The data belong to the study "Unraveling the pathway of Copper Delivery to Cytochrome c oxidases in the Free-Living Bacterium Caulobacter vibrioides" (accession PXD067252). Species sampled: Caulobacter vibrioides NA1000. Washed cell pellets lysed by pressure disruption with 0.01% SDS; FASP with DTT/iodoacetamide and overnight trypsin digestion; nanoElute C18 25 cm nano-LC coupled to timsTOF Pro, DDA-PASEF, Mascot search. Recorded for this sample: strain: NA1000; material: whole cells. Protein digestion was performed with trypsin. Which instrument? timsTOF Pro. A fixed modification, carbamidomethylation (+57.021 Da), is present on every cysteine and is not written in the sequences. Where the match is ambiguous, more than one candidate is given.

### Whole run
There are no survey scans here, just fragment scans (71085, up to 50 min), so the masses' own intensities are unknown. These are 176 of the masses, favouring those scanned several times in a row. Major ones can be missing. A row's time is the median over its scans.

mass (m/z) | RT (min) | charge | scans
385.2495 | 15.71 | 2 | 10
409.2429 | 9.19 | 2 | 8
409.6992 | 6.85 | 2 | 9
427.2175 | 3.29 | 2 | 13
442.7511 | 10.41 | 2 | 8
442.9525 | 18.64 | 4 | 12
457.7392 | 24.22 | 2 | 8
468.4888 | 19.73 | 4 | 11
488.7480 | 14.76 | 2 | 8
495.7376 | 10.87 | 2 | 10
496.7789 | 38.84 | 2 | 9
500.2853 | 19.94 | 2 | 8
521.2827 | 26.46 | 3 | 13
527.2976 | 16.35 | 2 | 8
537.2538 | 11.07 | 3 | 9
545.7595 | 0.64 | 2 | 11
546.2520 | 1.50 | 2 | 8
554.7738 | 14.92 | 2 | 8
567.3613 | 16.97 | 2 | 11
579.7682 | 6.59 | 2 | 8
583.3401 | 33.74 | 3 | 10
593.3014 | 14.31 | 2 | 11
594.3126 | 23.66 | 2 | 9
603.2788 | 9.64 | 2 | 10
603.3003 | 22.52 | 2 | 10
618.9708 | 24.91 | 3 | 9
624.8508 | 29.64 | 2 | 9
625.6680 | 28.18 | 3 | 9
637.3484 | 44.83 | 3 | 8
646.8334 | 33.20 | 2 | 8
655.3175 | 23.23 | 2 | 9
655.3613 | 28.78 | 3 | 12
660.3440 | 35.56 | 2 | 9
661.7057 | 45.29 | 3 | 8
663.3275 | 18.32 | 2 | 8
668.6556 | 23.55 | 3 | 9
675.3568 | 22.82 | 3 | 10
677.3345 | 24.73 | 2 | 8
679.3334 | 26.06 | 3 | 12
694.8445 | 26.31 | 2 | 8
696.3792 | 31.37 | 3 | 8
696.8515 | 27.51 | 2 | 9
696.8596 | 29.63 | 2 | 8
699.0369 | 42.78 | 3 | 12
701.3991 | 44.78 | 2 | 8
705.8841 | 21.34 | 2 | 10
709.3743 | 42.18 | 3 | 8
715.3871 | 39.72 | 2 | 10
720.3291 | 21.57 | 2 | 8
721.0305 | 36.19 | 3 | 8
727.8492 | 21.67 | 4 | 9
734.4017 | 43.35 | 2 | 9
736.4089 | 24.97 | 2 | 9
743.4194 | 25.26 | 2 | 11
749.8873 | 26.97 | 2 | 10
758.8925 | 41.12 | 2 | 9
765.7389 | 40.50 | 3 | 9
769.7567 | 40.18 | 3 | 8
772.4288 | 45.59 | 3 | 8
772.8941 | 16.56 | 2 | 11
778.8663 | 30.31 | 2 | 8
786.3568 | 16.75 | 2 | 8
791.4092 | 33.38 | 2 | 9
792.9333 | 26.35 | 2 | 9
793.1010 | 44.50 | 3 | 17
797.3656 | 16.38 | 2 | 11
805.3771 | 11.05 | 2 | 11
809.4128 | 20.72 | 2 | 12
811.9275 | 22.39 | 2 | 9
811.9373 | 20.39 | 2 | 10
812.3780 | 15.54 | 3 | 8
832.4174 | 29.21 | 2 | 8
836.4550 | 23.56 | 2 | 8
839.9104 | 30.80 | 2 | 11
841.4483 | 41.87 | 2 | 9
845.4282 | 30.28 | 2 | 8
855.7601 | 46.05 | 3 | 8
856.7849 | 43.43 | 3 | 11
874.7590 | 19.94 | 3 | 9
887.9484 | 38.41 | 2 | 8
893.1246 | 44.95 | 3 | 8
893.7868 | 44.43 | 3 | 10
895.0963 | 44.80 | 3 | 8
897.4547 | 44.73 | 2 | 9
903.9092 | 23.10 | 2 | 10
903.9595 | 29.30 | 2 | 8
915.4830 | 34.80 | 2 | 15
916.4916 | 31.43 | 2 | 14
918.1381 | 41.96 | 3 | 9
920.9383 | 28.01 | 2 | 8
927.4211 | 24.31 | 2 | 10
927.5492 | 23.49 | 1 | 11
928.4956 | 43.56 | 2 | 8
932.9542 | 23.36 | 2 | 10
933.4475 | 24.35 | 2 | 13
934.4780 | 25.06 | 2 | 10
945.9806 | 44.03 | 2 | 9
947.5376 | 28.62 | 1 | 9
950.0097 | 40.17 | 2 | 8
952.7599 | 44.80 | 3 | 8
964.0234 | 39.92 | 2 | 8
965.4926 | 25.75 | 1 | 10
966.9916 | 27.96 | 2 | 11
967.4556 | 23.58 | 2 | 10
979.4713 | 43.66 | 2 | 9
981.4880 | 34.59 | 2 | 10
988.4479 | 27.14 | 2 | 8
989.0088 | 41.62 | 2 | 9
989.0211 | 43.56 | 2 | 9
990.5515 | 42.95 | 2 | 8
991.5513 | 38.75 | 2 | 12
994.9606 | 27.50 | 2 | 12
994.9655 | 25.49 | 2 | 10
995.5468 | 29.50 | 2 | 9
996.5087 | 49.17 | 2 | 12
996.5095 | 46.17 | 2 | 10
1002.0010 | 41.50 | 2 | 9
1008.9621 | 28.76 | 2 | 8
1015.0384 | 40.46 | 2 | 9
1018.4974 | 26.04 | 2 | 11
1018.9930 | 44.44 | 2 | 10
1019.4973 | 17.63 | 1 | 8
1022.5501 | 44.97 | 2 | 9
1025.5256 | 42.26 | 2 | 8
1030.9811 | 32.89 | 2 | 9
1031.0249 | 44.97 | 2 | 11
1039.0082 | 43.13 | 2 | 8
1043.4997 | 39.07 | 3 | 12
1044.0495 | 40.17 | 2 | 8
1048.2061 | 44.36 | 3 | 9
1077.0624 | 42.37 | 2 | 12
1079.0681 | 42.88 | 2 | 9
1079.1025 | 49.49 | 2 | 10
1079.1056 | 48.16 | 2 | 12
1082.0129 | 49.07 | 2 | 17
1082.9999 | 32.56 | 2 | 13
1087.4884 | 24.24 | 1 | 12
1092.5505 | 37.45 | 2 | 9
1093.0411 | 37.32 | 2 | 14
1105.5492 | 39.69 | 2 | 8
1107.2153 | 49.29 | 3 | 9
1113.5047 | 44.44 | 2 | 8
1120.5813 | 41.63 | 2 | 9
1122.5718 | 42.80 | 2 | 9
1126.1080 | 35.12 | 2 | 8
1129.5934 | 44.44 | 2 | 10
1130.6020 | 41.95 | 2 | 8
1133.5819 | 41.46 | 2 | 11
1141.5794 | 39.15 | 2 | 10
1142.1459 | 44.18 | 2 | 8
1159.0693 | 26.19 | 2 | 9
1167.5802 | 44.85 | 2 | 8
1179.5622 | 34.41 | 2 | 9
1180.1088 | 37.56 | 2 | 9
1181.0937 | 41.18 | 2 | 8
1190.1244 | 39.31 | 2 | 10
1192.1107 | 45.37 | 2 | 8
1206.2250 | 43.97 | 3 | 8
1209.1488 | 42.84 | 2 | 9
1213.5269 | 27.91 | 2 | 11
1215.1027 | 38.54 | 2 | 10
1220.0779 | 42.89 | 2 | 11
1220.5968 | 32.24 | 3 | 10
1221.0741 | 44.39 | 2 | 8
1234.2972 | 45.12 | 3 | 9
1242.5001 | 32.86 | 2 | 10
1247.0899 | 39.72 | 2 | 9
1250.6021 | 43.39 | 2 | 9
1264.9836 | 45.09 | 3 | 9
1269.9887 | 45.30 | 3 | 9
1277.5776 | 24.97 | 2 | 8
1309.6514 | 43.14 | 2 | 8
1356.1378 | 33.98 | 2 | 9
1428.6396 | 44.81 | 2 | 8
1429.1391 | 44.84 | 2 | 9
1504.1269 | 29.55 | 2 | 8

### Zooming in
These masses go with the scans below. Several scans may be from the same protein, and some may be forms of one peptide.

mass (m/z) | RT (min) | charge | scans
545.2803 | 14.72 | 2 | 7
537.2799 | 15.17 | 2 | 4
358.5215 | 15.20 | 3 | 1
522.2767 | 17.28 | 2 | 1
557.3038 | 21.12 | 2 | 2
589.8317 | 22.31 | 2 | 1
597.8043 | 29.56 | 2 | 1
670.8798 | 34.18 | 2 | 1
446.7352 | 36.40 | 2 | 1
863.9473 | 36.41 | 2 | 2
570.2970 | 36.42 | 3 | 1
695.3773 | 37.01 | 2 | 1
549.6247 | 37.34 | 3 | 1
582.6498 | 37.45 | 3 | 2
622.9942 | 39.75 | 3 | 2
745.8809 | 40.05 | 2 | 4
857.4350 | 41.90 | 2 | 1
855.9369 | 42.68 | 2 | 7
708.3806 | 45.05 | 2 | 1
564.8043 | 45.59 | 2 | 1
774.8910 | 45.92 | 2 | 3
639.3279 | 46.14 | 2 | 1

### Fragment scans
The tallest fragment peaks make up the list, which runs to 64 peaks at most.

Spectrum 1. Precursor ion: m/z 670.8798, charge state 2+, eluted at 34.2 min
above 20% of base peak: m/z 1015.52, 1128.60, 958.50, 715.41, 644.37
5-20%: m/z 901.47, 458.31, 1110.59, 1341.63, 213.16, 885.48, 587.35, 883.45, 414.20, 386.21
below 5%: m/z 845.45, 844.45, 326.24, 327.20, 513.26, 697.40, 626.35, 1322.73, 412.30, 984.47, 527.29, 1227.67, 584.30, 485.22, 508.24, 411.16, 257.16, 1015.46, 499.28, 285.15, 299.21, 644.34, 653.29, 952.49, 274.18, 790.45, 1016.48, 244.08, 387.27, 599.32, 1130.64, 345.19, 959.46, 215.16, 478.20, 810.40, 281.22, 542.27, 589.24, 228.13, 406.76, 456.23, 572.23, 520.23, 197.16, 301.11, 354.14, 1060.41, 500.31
Labelled peaks:
y2+ +VR 274.18
y3+ +L 387.27
y4+ +A 458.31
y5+ +E 587.35
y6+ +G 644.37
y7+ +A 715.41
y8+ +E 844.45
y9+ +G 901.47
y10+ +G 958.50
y11+ +G 1015.52
y12+ +I 1128.60
y13+ +V 1227.67
b2+ +IV 213.16
b3+ +I 326.24
b7+ 626.35
b8+ +A 697.40
b10+ +GE 883.45
y2-NH3+ 257.16
y12-H2O+ 1110.59
internal IGGG 285.15
internal GGGE 301.11
internal VIGG 327.20
Top candidate: IVIGGGEAGEALVR (0.99)
Source protein: N-succinylglutamate 5-semialdehyde dehydrogenase 1 (astD1, Q9AAL5)

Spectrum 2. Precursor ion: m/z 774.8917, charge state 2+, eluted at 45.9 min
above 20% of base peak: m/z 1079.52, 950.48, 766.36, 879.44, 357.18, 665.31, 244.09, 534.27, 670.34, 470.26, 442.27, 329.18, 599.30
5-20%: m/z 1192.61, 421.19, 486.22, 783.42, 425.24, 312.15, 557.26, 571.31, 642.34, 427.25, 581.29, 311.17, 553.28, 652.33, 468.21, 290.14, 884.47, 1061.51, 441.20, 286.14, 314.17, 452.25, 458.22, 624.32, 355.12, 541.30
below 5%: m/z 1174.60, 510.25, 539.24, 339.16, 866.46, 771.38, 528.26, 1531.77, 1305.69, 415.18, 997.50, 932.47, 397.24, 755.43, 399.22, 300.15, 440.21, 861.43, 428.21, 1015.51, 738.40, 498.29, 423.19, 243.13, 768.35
Labelled peaks:
y2+ +DR 290.14
y3+ +M 421.19
y4+ +L 534.27
y5+ +M 665.31
y6+ +T 766.36
y7+ +L 879.44
y8+ +A 950.48
y9+ +E 1079.52
y10+ +L 1192.61
y11+ +L 1305.69
b3+ +GDA 244.09
b4+ +L 357.18
b5+ +L 470.26
b6+ +E 599.30
b7+ +A 670.34
b8+ +L 783.42
b9+ +T 884.47
b10+ +M 1015.51
y7-H2O+ 861.43
y8-H2O+ 932.47
y9-H2O+ 1061.51
y10-H2O+ 1174.60
b4-H2O+ 339.16
b5-H2O+ 452.25
b6-H2O+ 581.29
b7-H2O+ 652.33
b9-H2O+ 866.46
b10-H2O+ 997.50
a4+ 329.18
a5+ 442.27
a6+ 571.31
a7+ 642.34
a8+ 755.43
internal LE 243.13
internal DAL 300.15
internal LEA 314.17
internal ALLE 427.25
Top candidate: GDALLEALTMLMDR (0.99)
Source protein: N-succinylglutamate 5-semialdehyde dehydrogenase 1 (astD1, Q9AAL5)

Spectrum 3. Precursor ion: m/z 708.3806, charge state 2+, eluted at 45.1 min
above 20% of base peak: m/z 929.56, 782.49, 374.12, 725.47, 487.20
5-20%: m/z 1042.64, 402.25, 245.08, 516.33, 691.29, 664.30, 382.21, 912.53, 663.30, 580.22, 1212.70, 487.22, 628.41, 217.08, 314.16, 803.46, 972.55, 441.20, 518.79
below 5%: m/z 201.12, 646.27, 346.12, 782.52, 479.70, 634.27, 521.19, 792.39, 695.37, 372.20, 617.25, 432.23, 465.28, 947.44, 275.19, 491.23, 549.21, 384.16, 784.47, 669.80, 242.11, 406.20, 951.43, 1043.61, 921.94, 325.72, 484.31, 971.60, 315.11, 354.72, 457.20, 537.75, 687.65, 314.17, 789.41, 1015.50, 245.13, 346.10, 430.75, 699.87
Labelled peaks:
y3+ +QVR 402.25
y5+ +LL 628.41
y6+ +P 725.47
y7+ +G 782.49
y8+ +F 929.56
y8++ 465.28
y9+ +I 1042.64
b2+ +DE 245.08
b3+ +E 374.12
b4+ +I 487.20
b5+ +F 634.27
b6+ +G 691.29
y6-NH3++ 354.72
y8-NH3+ 912.53
a2+ 217.08
a3+ 346.12
a6+ 663.30
precursor-NH3++ 699.87
Top candidate: DEEIFGPLLQVR (0.99)
Source protein: N-succinylglutamate 5-semialdehyde dehydrogenase 1 (astD1, Q9AAL5)

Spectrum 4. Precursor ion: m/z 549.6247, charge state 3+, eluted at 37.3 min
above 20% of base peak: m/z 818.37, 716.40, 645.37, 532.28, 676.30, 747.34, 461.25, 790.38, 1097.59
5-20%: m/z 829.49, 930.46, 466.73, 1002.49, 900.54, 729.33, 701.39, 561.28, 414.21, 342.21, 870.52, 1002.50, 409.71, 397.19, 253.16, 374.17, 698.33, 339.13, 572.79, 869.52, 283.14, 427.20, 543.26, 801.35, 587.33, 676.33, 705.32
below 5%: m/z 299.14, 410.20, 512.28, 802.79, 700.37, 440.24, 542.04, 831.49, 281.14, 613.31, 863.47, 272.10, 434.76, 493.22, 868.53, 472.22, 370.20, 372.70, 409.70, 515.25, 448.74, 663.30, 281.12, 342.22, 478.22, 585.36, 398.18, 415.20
Labelled peaks:
y4+ 461.25
y5+ +A 532.28
y6+ +L 645.37
y7+ +A 716.40
y8+ +L 829.49
b4+ 414.21
b5+ +F 561.28
b5++ 281.14
b6+ +D 676.30
b7+ +A 747.34
b7++ 374.17
b8+ +A 818.37
b8++ 409.70
b10+ +LA 1002.50
y5-NH3+ 515.25
b5-H2O+ 543.26
b7-H2O+ 729.33
b8-NH3+ 801.35
a8+ 790.38
Top candidate: RAADFDAALALANATR (0.99)
Source protein: N-succinylglutamate 5-semialdehyde dehydrogenase 1 (astD1, Q9AAL5)

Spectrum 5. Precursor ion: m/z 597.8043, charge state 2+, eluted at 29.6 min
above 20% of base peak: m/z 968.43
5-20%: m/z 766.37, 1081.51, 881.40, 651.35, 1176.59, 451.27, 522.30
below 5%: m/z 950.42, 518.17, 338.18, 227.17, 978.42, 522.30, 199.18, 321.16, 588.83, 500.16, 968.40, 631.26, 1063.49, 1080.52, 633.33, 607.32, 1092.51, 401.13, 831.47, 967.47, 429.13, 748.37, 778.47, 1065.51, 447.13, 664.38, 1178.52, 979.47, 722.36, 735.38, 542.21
Labelled peaks:
y2+ +YR 338.18
y3+ +L 451.27
y4+ +A 522.30
y5+ +E 651.35
y6+ +D 766.37
y7+ +D 881.40
y8+ +S 968.43
y9+ +I 1081.51
b2+ +LI 227.17
y2-NH3+ 321.16
y8-H2O+ 950.42
a2+ 199.18
Top candidate: LISDDEALYR (0.99)
Source protein: N-succinylglutamate 5-semialdehyde dehydrogenase 1 (astD1, Q9AAL5)

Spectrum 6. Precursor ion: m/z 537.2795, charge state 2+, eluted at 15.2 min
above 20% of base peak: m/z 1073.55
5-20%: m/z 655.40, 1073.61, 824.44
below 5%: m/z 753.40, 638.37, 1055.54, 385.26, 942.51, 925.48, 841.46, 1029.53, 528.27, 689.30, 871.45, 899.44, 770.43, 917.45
Labelled peaks:
y3+ +PLR 385.26
y6+ +GGR 655.40
y7+ +D 770.43
y8+ +A 841.46
y9+ +T 942.51
b7+ 689.30
b9+ +PL 899.44
y6-NH3+ 638.37
y7-NH3+ 753.40
y8-NH3+ 824.44
y9-NH3+ 925.48
a9+ 871.45
precursor-H2O++ 528.27
precursor+ 1073.55
Top candidate: MTADGGRPLR (0.99)
Source protein: N-succinylglutamate 5-semialdehyde dehydrogenase 1 (astD1, Q9AAL5)

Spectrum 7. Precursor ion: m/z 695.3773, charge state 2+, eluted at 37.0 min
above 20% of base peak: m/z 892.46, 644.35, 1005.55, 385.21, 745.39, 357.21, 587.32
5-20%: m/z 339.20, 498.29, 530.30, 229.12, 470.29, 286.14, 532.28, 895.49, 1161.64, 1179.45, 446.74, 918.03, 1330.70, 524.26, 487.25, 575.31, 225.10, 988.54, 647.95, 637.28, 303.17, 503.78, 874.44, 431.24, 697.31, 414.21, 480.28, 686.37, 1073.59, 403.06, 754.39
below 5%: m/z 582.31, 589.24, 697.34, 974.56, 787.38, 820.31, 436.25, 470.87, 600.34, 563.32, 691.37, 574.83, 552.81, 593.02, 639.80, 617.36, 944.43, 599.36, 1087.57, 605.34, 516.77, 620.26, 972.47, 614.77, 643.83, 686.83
Labelled peaks:
y3+ +AGR 303.17
y4+ +Q 431.24
y5+ +V 530.30
y6+ +G 587.32
y7+ +G 644.35
y8+ +T 745.39
y9+ +F 892.46
y10+ +L 1005.55
y11++ +V 552.81
y12+ +G 1161.64
b2+ +LD 229.12
b3+ +G 286.14
b4+ +V 385.21
b5+ +L 498.29
b11+ 1087.57
y4-NH3+ 414.21
y9-H2O+ 874.44
b5-H2O+ 480.28
a4+ 357.21
a5+ 470.29
precursor-H2O++ 686.37
Top candidate: LDGVLFTGGVQAGR (0.99)
Source protein: N-succinylglutamate 5-semialdehyde dehydrogenase 1 (astD1, Q9AAL5)

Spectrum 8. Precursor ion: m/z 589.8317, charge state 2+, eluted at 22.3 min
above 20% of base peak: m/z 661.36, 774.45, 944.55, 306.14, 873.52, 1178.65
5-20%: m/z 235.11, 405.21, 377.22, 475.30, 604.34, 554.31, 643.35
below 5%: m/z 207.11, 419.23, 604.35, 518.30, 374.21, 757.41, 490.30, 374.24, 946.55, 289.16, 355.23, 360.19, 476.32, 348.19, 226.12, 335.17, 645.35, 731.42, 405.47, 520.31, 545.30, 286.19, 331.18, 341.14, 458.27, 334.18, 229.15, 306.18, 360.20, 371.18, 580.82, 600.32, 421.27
Labelled peaks:
y4+ 475.30
y5+ +E 604.34
y6+ +G 661.36
y6++ 331.18
y7+ +L 774.45
y8+ +V 873.52
y9+ +A 944.55
y10++ +Y 554.31
b2+ +AY 235.11
b3+ +A 306.14
b4+ +V 405.21
b5+ +L 518.30
y2-NH3+ 286.19
y4-NH3+ 458.27
y6-H2O+ 643.35
y7-NH3+ 757.41
y10-H2O++ 545.30
a2+ 207.11
a4+ 377.22
a5+ 490.30
precursor-H2O++ 580.82
precursor+ 1178.65
internal YAV 334.18
Top candidate: AYAVLGETAKR (0.99)
Source protein: Cytochrome c-type biogenesis protein ccmI (CCNA_02850, A0A0H3CBP2)

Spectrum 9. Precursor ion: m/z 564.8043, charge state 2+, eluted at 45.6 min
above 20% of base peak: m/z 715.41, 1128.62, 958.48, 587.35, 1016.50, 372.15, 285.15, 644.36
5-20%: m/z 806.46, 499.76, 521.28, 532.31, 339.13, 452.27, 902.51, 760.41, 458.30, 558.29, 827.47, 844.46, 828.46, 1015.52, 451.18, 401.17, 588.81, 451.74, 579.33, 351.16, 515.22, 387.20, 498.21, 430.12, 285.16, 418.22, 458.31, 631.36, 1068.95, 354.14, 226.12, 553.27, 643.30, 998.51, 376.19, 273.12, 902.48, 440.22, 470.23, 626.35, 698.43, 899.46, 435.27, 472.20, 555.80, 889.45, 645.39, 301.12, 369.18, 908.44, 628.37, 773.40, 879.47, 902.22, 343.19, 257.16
Relative to scan 1, the neutral mass is about 212.15 Da lighter. Shared peaks include that scan's y4+, y5+, y6+, y7+, y8+, y10+ and y11+.
Labelled peaks:
y4+ 458.31
y5+ +E 587.35
y6+ +G 644.36
y7+ +A 715.41
y8+ +E 844.46
y10+ +GG 958.48
y11+ +G 1015.52
b4+ 285.16
y2-NH3+ 257.16
y6-H2O+ 626.35
y11-NH3+ 998.51
y11-NH3++ 499.76
precursor-H2O++ 555.80
Top candidate: IGGGEAGEALVR (0.99)
Source protein: N-succinylglutamate 5-semialdehyde dehydrogenase 1 (astD1, Q9AAL5)

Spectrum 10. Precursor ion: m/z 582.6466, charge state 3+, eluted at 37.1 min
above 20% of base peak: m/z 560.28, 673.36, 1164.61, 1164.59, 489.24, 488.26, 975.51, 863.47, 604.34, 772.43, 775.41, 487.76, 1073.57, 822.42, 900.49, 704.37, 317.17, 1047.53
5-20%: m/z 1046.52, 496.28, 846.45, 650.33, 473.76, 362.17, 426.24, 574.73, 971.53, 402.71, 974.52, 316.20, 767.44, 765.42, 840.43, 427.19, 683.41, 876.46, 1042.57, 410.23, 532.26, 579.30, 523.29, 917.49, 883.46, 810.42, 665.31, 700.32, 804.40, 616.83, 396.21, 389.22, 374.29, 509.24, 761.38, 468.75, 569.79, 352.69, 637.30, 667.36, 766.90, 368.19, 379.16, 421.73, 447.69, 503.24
Labelled peaks:
y4+ 489.24
y5+ +A 560.28
y6+ +L 673.36
y7+ +V 772.43
y8+ +Q 900.49
y9+ +A 971.53
y10+ +A 1042.57
b5+ 496.28
b6++ +H 317.17
b7+ +A 704.37
b7++ 352.69
b8+ +A 775.41
b9+ +A 846.45
b10++ +Q 487.76
b11+ +V 1073.57
y8-NH3+ 883.46
y12-H2O++ 616.83
y15-NH3++ 766.90
Top candidate: PVIDAHAAAQVLAAQDR (0.99)
Source protein: N-succinylglutamate 5-semialdehyde dehydrogenase 1 (astD1, Q9AAL5)

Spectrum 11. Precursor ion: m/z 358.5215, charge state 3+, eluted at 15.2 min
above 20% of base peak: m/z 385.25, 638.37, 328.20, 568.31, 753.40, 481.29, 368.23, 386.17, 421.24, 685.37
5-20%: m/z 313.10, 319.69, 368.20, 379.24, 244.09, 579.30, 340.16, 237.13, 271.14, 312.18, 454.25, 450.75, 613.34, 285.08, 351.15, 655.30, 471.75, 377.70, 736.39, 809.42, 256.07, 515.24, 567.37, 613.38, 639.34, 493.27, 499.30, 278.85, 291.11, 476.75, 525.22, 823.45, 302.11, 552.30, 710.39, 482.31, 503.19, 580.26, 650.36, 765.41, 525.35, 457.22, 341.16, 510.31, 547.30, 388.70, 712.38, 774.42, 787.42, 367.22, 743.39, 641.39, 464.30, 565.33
Labelled peaks:
y3+ +PLR 385.25
y6++ +GGR 328.20
y8++ +AD 421.24
y9++ +T 471.75
y3-NH3+ 368.23
y6-NH3+ 638.37
y6-NH3++ 319.69
y7-NH3+ 753.40
y8-H2O+ 823.45
internal ADG 244.09
Top candidate: MTADGGRPLR (0.90)
Source protein: N-succinylglutamate 5-semialdehyde dehydrogenase 1 (astD1, Q9AAL5)

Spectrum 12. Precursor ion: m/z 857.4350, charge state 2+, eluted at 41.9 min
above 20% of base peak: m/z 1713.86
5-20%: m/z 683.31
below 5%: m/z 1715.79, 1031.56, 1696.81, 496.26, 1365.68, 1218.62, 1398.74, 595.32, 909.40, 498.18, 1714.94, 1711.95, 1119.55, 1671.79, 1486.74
Labelled peaks:
y4+ 496.26
y5+ +V 595.32
y9+ 1031.56
b6+ 683.31
b8+ +PE 909.40
b10+ +PL 1119.55
b11+ +V 1218.62
b12+ +F 1365.68
precursor+ 1713.86
Top candidate: AERPNDPEPLVFMAK (0.90)
Source protein: Cytochrome c-type biogenesis protein ccmI (CCNA_02850, A0A0H3CBP2)

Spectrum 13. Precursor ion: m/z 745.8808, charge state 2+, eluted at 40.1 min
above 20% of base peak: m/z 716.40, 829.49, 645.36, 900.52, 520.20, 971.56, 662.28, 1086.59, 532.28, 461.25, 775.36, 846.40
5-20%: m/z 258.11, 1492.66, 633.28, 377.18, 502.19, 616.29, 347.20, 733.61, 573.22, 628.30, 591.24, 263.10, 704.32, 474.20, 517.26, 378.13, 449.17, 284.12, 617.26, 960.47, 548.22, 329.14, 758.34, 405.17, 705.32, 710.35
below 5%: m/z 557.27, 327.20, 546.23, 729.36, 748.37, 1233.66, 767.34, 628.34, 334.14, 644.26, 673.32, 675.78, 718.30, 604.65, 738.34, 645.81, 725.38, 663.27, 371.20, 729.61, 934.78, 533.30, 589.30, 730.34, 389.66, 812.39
Against scan 4, this peptide measures about 156.11 Da lighter. The peaks in common include that scan's y4+, y5+, y6+, y7+ and y8+. Moved by the same mass: scan 4's b4+ to 258.11 (b3+ here), b5+ to 405.17 (b4+ here), b6+ to 520.20 (b5+ here), b7+ to 591.24 (b6+ here), b8+ to 662.28 (b7+ here).
Labelled peaks:
y3+ +ATR 347.20
y4+ +N 461.25
y5+ +A 532.28
y6+ +L 645.36
y7+ +A 716.40
y8+ +L 829.49
y9+ +A 900.52
y10+ +A 971.56
y11+ +D 1086.59
y12+ +F 1233.66
y14++ +AD 710.35
b3+ +AAD 258.11
b4+ +F 405.17
b5+ +D 520.20
b6+ +A 591.24
b7+ +A 662.28
b8+ +L 775.36
b9+ +A 846.40
y6-NH3+ 628.34
b5-H2O+ 502.19
b6-H2O+ 573.22
b7-H2O+ 644.26
a4+ 377.18
internal DF 263.10
internal AALA 327.20
internal ADF 334.14
internal DFD 378.13
Top candidate: AADFDAALALANATR (0.99)
Source protein: N-succinylglutamate 5-semialdehyde dehydrogenase 1 (astD1, Q9AAL5)

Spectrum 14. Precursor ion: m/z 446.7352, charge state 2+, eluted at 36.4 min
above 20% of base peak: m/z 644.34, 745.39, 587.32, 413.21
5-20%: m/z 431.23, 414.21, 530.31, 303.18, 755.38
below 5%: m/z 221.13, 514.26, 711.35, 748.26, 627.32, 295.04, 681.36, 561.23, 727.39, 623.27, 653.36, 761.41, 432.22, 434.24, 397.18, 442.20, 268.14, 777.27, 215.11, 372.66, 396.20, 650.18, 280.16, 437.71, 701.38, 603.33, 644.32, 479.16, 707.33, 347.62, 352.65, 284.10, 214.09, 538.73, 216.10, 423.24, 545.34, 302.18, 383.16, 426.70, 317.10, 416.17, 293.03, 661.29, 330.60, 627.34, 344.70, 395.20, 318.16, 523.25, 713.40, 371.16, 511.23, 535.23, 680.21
Compared with scan 7, this peptide measures about 497.28 Da lighter. The peaks in common include that scan's y3+, y4+, y5+, y6+, y7+ and y8+.
Labelled peaks:
y3+ +AGR 303.18
y4+ +Q 431.23
y5+ +V 530.31
y6+ +G 587.32
y7+ +G 644.34
y8+ +T 745.39
y2-NH3+ 215.11
y4-NH3+ 414.21
y7-NH3+ 627.32
y8-H2O+ 727.39
a2+ 221.13
internal TGG 216.10
Top candidate: FTGGVQAGR (0.99)
Source protein: N-succinylglutamate 5-semialdehyde dehydrogenase 1 (astD1, Q9AAL5)

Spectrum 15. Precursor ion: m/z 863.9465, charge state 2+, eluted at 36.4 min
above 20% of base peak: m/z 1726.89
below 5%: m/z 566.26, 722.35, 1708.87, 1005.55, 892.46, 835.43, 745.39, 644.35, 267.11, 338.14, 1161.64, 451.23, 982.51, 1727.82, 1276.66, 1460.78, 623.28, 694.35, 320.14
Against scan 7, this peptide measures about 337.14 Da heavier. Shared peaks include scan 7's y7+, y8+, y9+, y10+ and y12+. Shifted by that mass: scan 7's b2+ to 566.26 (b5+ here), b3+ to 623.28 (b6+ here), b4+ to 722.35 (b7+ here), b5+ to 835.43 (b8+ here).
Labelled peaks:
y7+ 644.35
y8+ +T 745.39
y9+ +F 892.46
y10+ +L 1005.55
y12+ +GV 1161.64
y13+ +D 1276.66
y15+ +AL 1460.78
b2+ +HE 267.11
b3+ +A 338.14
b4+ +L 451.23
b5+ +D 566.26
b6+ +G 623.28
b7+ +V 722.35
b8+ +L 835.43
b9+ +F 982.51
b3-H2O+ 320.14
a7+ 694.35
precursor+ 1726.89
Top candidate: HEALDGVLFTGGVQAGR (0.99)
Source protein: N-succinylglutamate 5-semialdehyde dehydrogenase 1 (astD1, Q9AAL5)

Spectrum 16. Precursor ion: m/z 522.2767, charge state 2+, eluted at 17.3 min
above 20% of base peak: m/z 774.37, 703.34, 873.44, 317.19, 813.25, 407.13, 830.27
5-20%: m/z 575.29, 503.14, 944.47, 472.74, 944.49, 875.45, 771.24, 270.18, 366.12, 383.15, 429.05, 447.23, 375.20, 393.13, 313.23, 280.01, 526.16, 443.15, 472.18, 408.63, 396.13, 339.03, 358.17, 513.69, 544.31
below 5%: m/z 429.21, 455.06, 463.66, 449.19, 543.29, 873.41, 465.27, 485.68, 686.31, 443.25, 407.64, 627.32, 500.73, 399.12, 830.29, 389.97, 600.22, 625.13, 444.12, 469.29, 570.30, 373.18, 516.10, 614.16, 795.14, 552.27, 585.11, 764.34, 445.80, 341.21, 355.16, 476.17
Labelled peaks:
y3+ +AER 375.20
y5+ +EA 575.29
y6+ +Q 703.34
y7+ +A 774.37
y8+ +V 873.44
y9+ +A 944.47
y9++ 472.74
b3+ +VAV 270.18
b4+ +A 341.21
y3-NH3+ 358.17
y4-NH3+ 429.21
y6-NH3+ 686.31
a4+ 313.23
Top candidate: VAVAQEAAER (0.99)
Source protein: Nickel-cobalt-cadmium resistance protein NccC (CCNA_02806, A0A0H3CA14)

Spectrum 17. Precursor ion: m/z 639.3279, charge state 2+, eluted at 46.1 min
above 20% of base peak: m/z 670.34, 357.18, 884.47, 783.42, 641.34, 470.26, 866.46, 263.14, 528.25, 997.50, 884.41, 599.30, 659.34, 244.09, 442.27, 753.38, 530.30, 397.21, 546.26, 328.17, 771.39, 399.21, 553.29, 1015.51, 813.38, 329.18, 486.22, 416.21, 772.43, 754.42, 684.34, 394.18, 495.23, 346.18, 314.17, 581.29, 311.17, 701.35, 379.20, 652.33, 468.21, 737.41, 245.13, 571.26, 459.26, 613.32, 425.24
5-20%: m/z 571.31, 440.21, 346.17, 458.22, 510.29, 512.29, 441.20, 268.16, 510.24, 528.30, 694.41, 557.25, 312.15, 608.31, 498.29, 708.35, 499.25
Compared with scan 2, the neutral mass is about 271.13 Da lighter. Shared peaks include scan 2's b3+, b4+, b5+, b6+, b7+, b8+, b9+ and b10+. Shifted by that mass: scan 2's y4+ to 263.14 (y2+ here), y5+ to 394.18 (y3+ here), y6+ to 495.23 (y4+ here), y7+ to 608.31 (y5+ here).
Labelled peaks:
y2+ +LM 263.14
y3+ +M 394.18
y4+ +T 495.23
y5+ +L 608.31
b3+ +GDA 244.09
b4+ +L 357.18
b5+ +L 470.26
b6+ +E 599.30
b7+ +A 670.34
b8+ +L 783.42
b9+ +T 884.47
b10+ +M 1015.51
y2-H2O+ 245.13
b6-H2O+ 581.29
b7-H2O+ 652.33
b9-H2O+ 866.46
b10-H2O+ 997.50
a4+ 329.18
a5+ 442.27
a6+ 571.31
internal LEA 314.17
internal LTM-H2O 328.17
internal LTM 346.18
internal LTML 459.26
Top candidate: GDALLEALTMLM (0.99)
Source protein: N-succinylglutamate 5-semialdehyde dehydrogenase 1 (astD1, Q9AAL5)

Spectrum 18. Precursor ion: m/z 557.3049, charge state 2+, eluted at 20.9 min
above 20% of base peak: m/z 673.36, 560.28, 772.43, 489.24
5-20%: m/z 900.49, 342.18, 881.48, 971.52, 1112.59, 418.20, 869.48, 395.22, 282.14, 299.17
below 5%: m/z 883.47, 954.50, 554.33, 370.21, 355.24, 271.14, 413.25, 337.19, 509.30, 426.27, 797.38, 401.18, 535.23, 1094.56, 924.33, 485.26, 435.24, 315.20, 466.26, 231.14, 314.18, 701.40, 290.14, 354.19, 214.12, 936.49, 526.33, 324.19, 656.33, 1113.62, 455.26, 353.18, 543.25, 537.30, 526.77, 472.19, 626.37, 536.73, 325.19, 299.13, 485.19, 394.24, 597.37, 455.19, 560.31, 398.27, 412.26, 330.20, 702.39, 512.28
Compared with scan 10, the neutral mass is about 632.32 Da lighter. Shared peaks include scan 10's y4+, y5+, y6+, y7+, y8+ and y9+.
Labelled peaks:
y2+ +DR 290.14
y3+ +Q 418.20
y4+ +A 489.24
y5+ +A 560.28
y6+ +L 673.36
y6++ 337.19
y7+ +V 772.43
y8+ +Q 900.49
y9+ +A 971.52
b3+ +AAA 214.12
b4+ +Q 342.18
b6+ +VL 554.33
y3-NH3+ 401.18
y5-NH3+ 543.25
y6-NH3+ 656.33
y8-NH3+ 883.47
y9-NH3+ 954.50
b6-NH3+ 537.30
a6+ 526.33
internal AAQ 271.14
internal AQV 299.17
internal AAQV 370.21
Top candidate: AAAQVLAAQDR (0.99)
Source protein: N-succinylglutamate 5-semialdehyde dehydrogenase 1 (astD1, Q9AAL5)

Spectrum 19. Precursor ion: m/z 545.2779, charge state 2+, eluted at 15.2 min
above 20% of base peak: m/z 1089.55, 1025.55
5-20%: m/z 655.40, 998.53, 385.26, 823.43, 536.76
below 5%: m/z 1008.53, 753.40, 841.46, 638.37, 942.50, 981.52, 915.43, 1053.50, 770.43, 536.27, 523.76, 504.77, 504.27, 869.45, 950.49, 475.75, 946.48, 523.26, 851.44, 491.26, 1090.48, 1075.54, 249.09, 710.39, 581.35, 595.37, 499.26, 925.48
Relative to scan 6, the neutral mass is about 16.00 Da heavier. Shared peaks include scan 6's y3+, y6+, y7+, y8+ and y9+. Shifted by that mass: scan 6's b9+ to 915.43.
Labelled peaks:
y3+ +PLR 385.26
y6+ +GGR 655.40
y7+ +D 770.43
y8+ +A 841.46
y9+ +T 942.50
b2+ +M(+15.99)T 249.09
b9+ 915.43
y5-NH3+ 581.35
y6-NH3+ 638.37
y7-NH3+ 753.40
y9-NH3+ 925.48
b9-CH4SO+ 851.44
precursor-H2O++ 536.27
precursor-NH3++ 536.76
precursor+ 1089.55
Top candidate: M(+15.99)TADGGRPLR (0.99)
Source protein: N-succinylglutamate 5-semialdehyde dehydrogenase 1 (astD1, Q9AAL5)

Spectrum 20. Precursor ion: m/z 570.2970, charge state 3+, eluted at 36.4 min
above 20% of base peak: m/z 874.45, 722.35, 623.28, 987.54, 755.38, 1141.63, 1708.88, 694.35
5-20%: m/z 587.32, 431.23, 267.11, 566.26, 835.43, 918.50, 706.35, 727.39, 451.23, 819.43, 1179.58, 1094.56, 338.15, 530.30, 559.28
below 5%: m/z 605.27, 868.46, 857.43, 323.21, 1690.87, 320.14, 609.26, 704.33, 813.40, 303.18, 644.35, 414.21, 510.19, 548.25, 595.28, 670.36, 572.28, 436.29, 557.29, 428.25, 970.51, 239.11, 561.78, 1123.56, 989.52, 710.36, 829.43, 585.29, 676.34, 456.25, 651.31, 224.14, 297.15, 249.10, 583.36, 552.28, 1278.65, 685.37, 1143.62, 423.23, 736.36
Relative to scan 15, the neutral mass is about 18.01 Da lighter. The peaks in common include scan 15's b2+, b3+, b4+, b5+, b6+, b7+, b8+ and y7+. Shifted by that mass: scan 15's y8+ to 727.39, y9+ to 874.45, y10+ to 987.54, y12+ to 1143.62.
Labelled peaks:
y3+ +AGR 303.18
y4+ +Q 431.23
y5+ +V 530.30
y6+ +G 587.32
y7+ +G 644.35
y8+ +T(-18.01) 727.39
y9+ +F 874.45
y10+ +L 987.54
y12+ +GV 1143.62
b2+ +HE 267.11
b3+ +A 338.15
b4+ +L 451.23
b5+ +D 566.26
b6+ +G 623.28
b7+ +V 722.35
b8+ +L 835.43
b11++ +FT(-18.01)G 561.78
b12+ +G 1179.58
b13+ +V 1278.65
y4-NH3+ 414.21
y8-NH3+ 710.36
y9-NH3+ 857.43
y10-NH3+ 970.51
b2-H2O+ 249.10
b3-H2O+ 320.14
b5-H2O+ 548.25
b6-H2O+ 605.27
b7-H2O+ 704.33
a2+ 239.11
a4+ 423.23
a6+ 595.28
a7+ 694.35
precursor+ 1708.88
internal T(-18.01)GGV 297.15
Top candidate: HEALDGVLFT(-18.01)GGVQAGR (0.90)
Source protein: N-succinylglutamate 5-semialdehyde dehydrogenase 1 (astD1, Q9AAL5)

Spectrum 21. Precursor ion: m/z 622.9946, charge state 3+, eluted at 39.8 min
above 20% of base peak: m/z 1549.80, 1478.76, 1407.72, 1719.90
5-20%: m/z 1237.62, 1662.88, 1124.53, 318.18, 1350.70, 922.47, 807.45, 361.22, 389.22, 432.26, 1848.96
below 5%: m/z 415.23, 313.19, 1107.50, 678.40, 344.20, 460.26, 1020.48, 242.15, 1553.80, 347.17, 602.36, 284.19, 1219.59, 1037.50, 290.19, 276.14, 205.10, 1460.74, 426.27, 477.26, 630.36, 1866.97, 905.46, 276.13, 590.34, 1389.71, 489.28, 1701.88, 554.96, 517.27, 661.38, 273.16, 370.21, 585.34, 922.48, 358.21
Labelled peaks:
y5+ 678.40
y6+ +E 807.45
y7+ +D 922.47
y8+ +D 1037.50
y9+ +S 1124.53
y10+ +I 1237.62
y11+ +L 1350.70
y12+ +G 1407.72
y13+ +A 1478.76
y14+ +A 1549.80
y15+ +L 1662.88
y15+++ 554.96
y16+ +G 1719.90
b2+ +FG 205.10
b3+ +L 318.18
b4+ +A 389.22
b5+ +A 460.26
b6+ +G 517.27
b7+ +L 630.36
y3-NH3+ 477.26
y4-NH3+ 590.34
y5-NH3+ 661.38
y7-NH3+ 905.46
y8-NH3+ 1020.48
y9-NH3+ 1107.50
y12-H2O+ 1389.71
y13-H2O+ 1460.74
y16-H2O+ 1701.88
a3+ 290.19
a4+ 361.22
a5+ 432.26
a6+ 489.28
a7+ 602.36
precursor+ 1866.97
internal GLA 242.15
internal GLAA 313.19
Top candidate: FGLAAGLISDDEALYRR (0.99)
Source protein: N-succinylglutamate 5-semialdehyde dehydrogenase 1 (astD1, Q9AAL5)

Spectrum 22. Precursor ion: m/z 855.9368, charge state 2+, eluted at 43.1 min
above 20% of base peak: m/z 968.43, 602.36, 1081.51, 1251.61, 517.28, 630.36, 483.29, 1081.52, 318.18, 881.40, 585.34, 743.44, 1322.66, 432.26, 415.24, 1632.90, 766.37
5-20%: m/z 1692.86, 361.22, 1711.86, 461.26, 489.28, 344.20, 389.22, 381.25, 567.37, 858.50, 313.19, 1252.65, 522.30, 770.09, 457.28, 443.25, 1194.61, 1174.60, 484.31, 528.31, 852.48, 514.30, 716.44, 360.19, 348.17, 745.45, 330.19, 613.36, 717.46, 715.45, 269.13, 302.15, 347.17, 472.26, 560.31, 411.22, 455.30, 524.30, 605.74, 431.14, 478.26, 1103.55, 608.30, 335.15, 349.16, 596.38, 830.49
Against scan 21, the neutral mass is about 156.10 Da lighter. The peaks in common include scan 21's b3+, b4+, b6+ and b7+. Shifted by that mass: that scan's y5+ to 522.30 (y4+ here), y7+ to 766.37 (y6+ here), y8+ to 881.40 (y7+ here), y9+ to 968.43 (y8+ here), y10+ to 1081.51 (y9+ here).
Labelled peaks:
y4+ 522.30
y6+ +DE 766.37
y7+ +D 881.40
y8+ +S 968.43
y9+ +I 1081.51
y10+ +L 1194.61
y11+ +G 1251.61
y12+ +A 1322.66
b3+ +FGL 318.18
b4+ +A 389.22
b6+ +AG 517.28
b7+ +L 630.36
b8+ +I 743.44
a4+ 361.22
a6+ 489.28
a7+ 602.36
a8+ 715.45
internal GLAA 313.19
internal DDEA 431.14
Top candidate: FGLAAGLISDDEALYR (0.99)
Source protein: N-succinylglutamate 5-semialdehyde dehydrogenase 1 (astD1, Q9AAL5)

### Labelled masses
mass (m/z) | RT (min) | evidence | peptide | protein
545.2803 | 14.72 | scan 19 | M(+15.99)TADGGRPLR | astD1
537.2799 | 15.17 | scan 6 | MTADGGRPLR | astD1
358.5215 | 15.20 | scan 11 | MTADGGRPLR | astD1
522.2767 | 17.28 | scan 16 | VAVAQEAAER | Nickel-cobalt-cadmium resistance protein NccC (A0A0H3CA14)
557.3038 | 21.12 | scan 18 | AAAQVLAAQDR | astD1
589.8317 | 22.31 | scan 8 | AYAVLGETAKR | Cytochrome c-type biogenesis protein ccmI (A0A0H3CBP2)
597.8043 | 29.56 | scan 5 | LISDDEALYR | astD1
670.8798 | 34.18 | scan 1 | IVIGGGEAGEALVR | astD1
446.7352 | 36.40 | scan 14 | FTGGVQAGR | astD1
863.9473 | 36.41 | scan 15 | HEALDGVLFTGGVQAGR | astD1
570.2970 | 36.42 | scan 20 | HEALDGVLFT(-18.01)GGVQAGR | astD1
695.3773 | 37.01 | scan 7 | LDGVLFTGGVQAGR | astD1
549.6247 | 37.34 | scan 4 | RAADFDAALALANATR | astD1
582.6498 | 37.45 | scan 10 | PVIDAHAAAQVLAAQDR | astD1
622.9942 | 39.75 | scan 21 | FGLAAGLISDDEALYRR | astD1
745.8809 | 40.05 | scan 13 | AADFDAALALANATR | astD1
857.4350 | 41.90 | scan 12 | AERPNDPEPLVFMAK | Cytochrome c-type biogenesis protein ccmI (A0A0H3CBP2)
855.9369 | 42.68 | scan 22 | FGLAAGLISDDEALYR | astD1
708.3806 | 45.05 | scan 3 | DEEIFGPLLQVR | astD1
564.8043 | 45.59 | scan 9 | IGGGEAGEALVR | astD1
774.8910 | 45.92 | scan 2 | GDALLEALTMLMDR | astD1
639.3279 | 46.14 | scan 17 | GDALLEALTMLM | astD1

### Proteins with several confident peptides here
- Scans 1, 2, 3, 4, 5, 6, 7, 9, 10, 11, 13, 14, 15, 17, 18, 19, 20, 21 and 22: 16 peptides of N-succinylglutamate 5-semialdehyde dehydrogenase 1 (astD1, Q9AAL5). These scans cover residues 185-215, 280-293, 309-335 and 361-405 of its 472 residues.
- Scans 8 and 12: 2 peptides of Cytochrome c-type biogenesis protein ccmI (CCNA_02850, A0A0H3CBP2). These scans cover residues 149-163 and 324-334 of its 370 residues.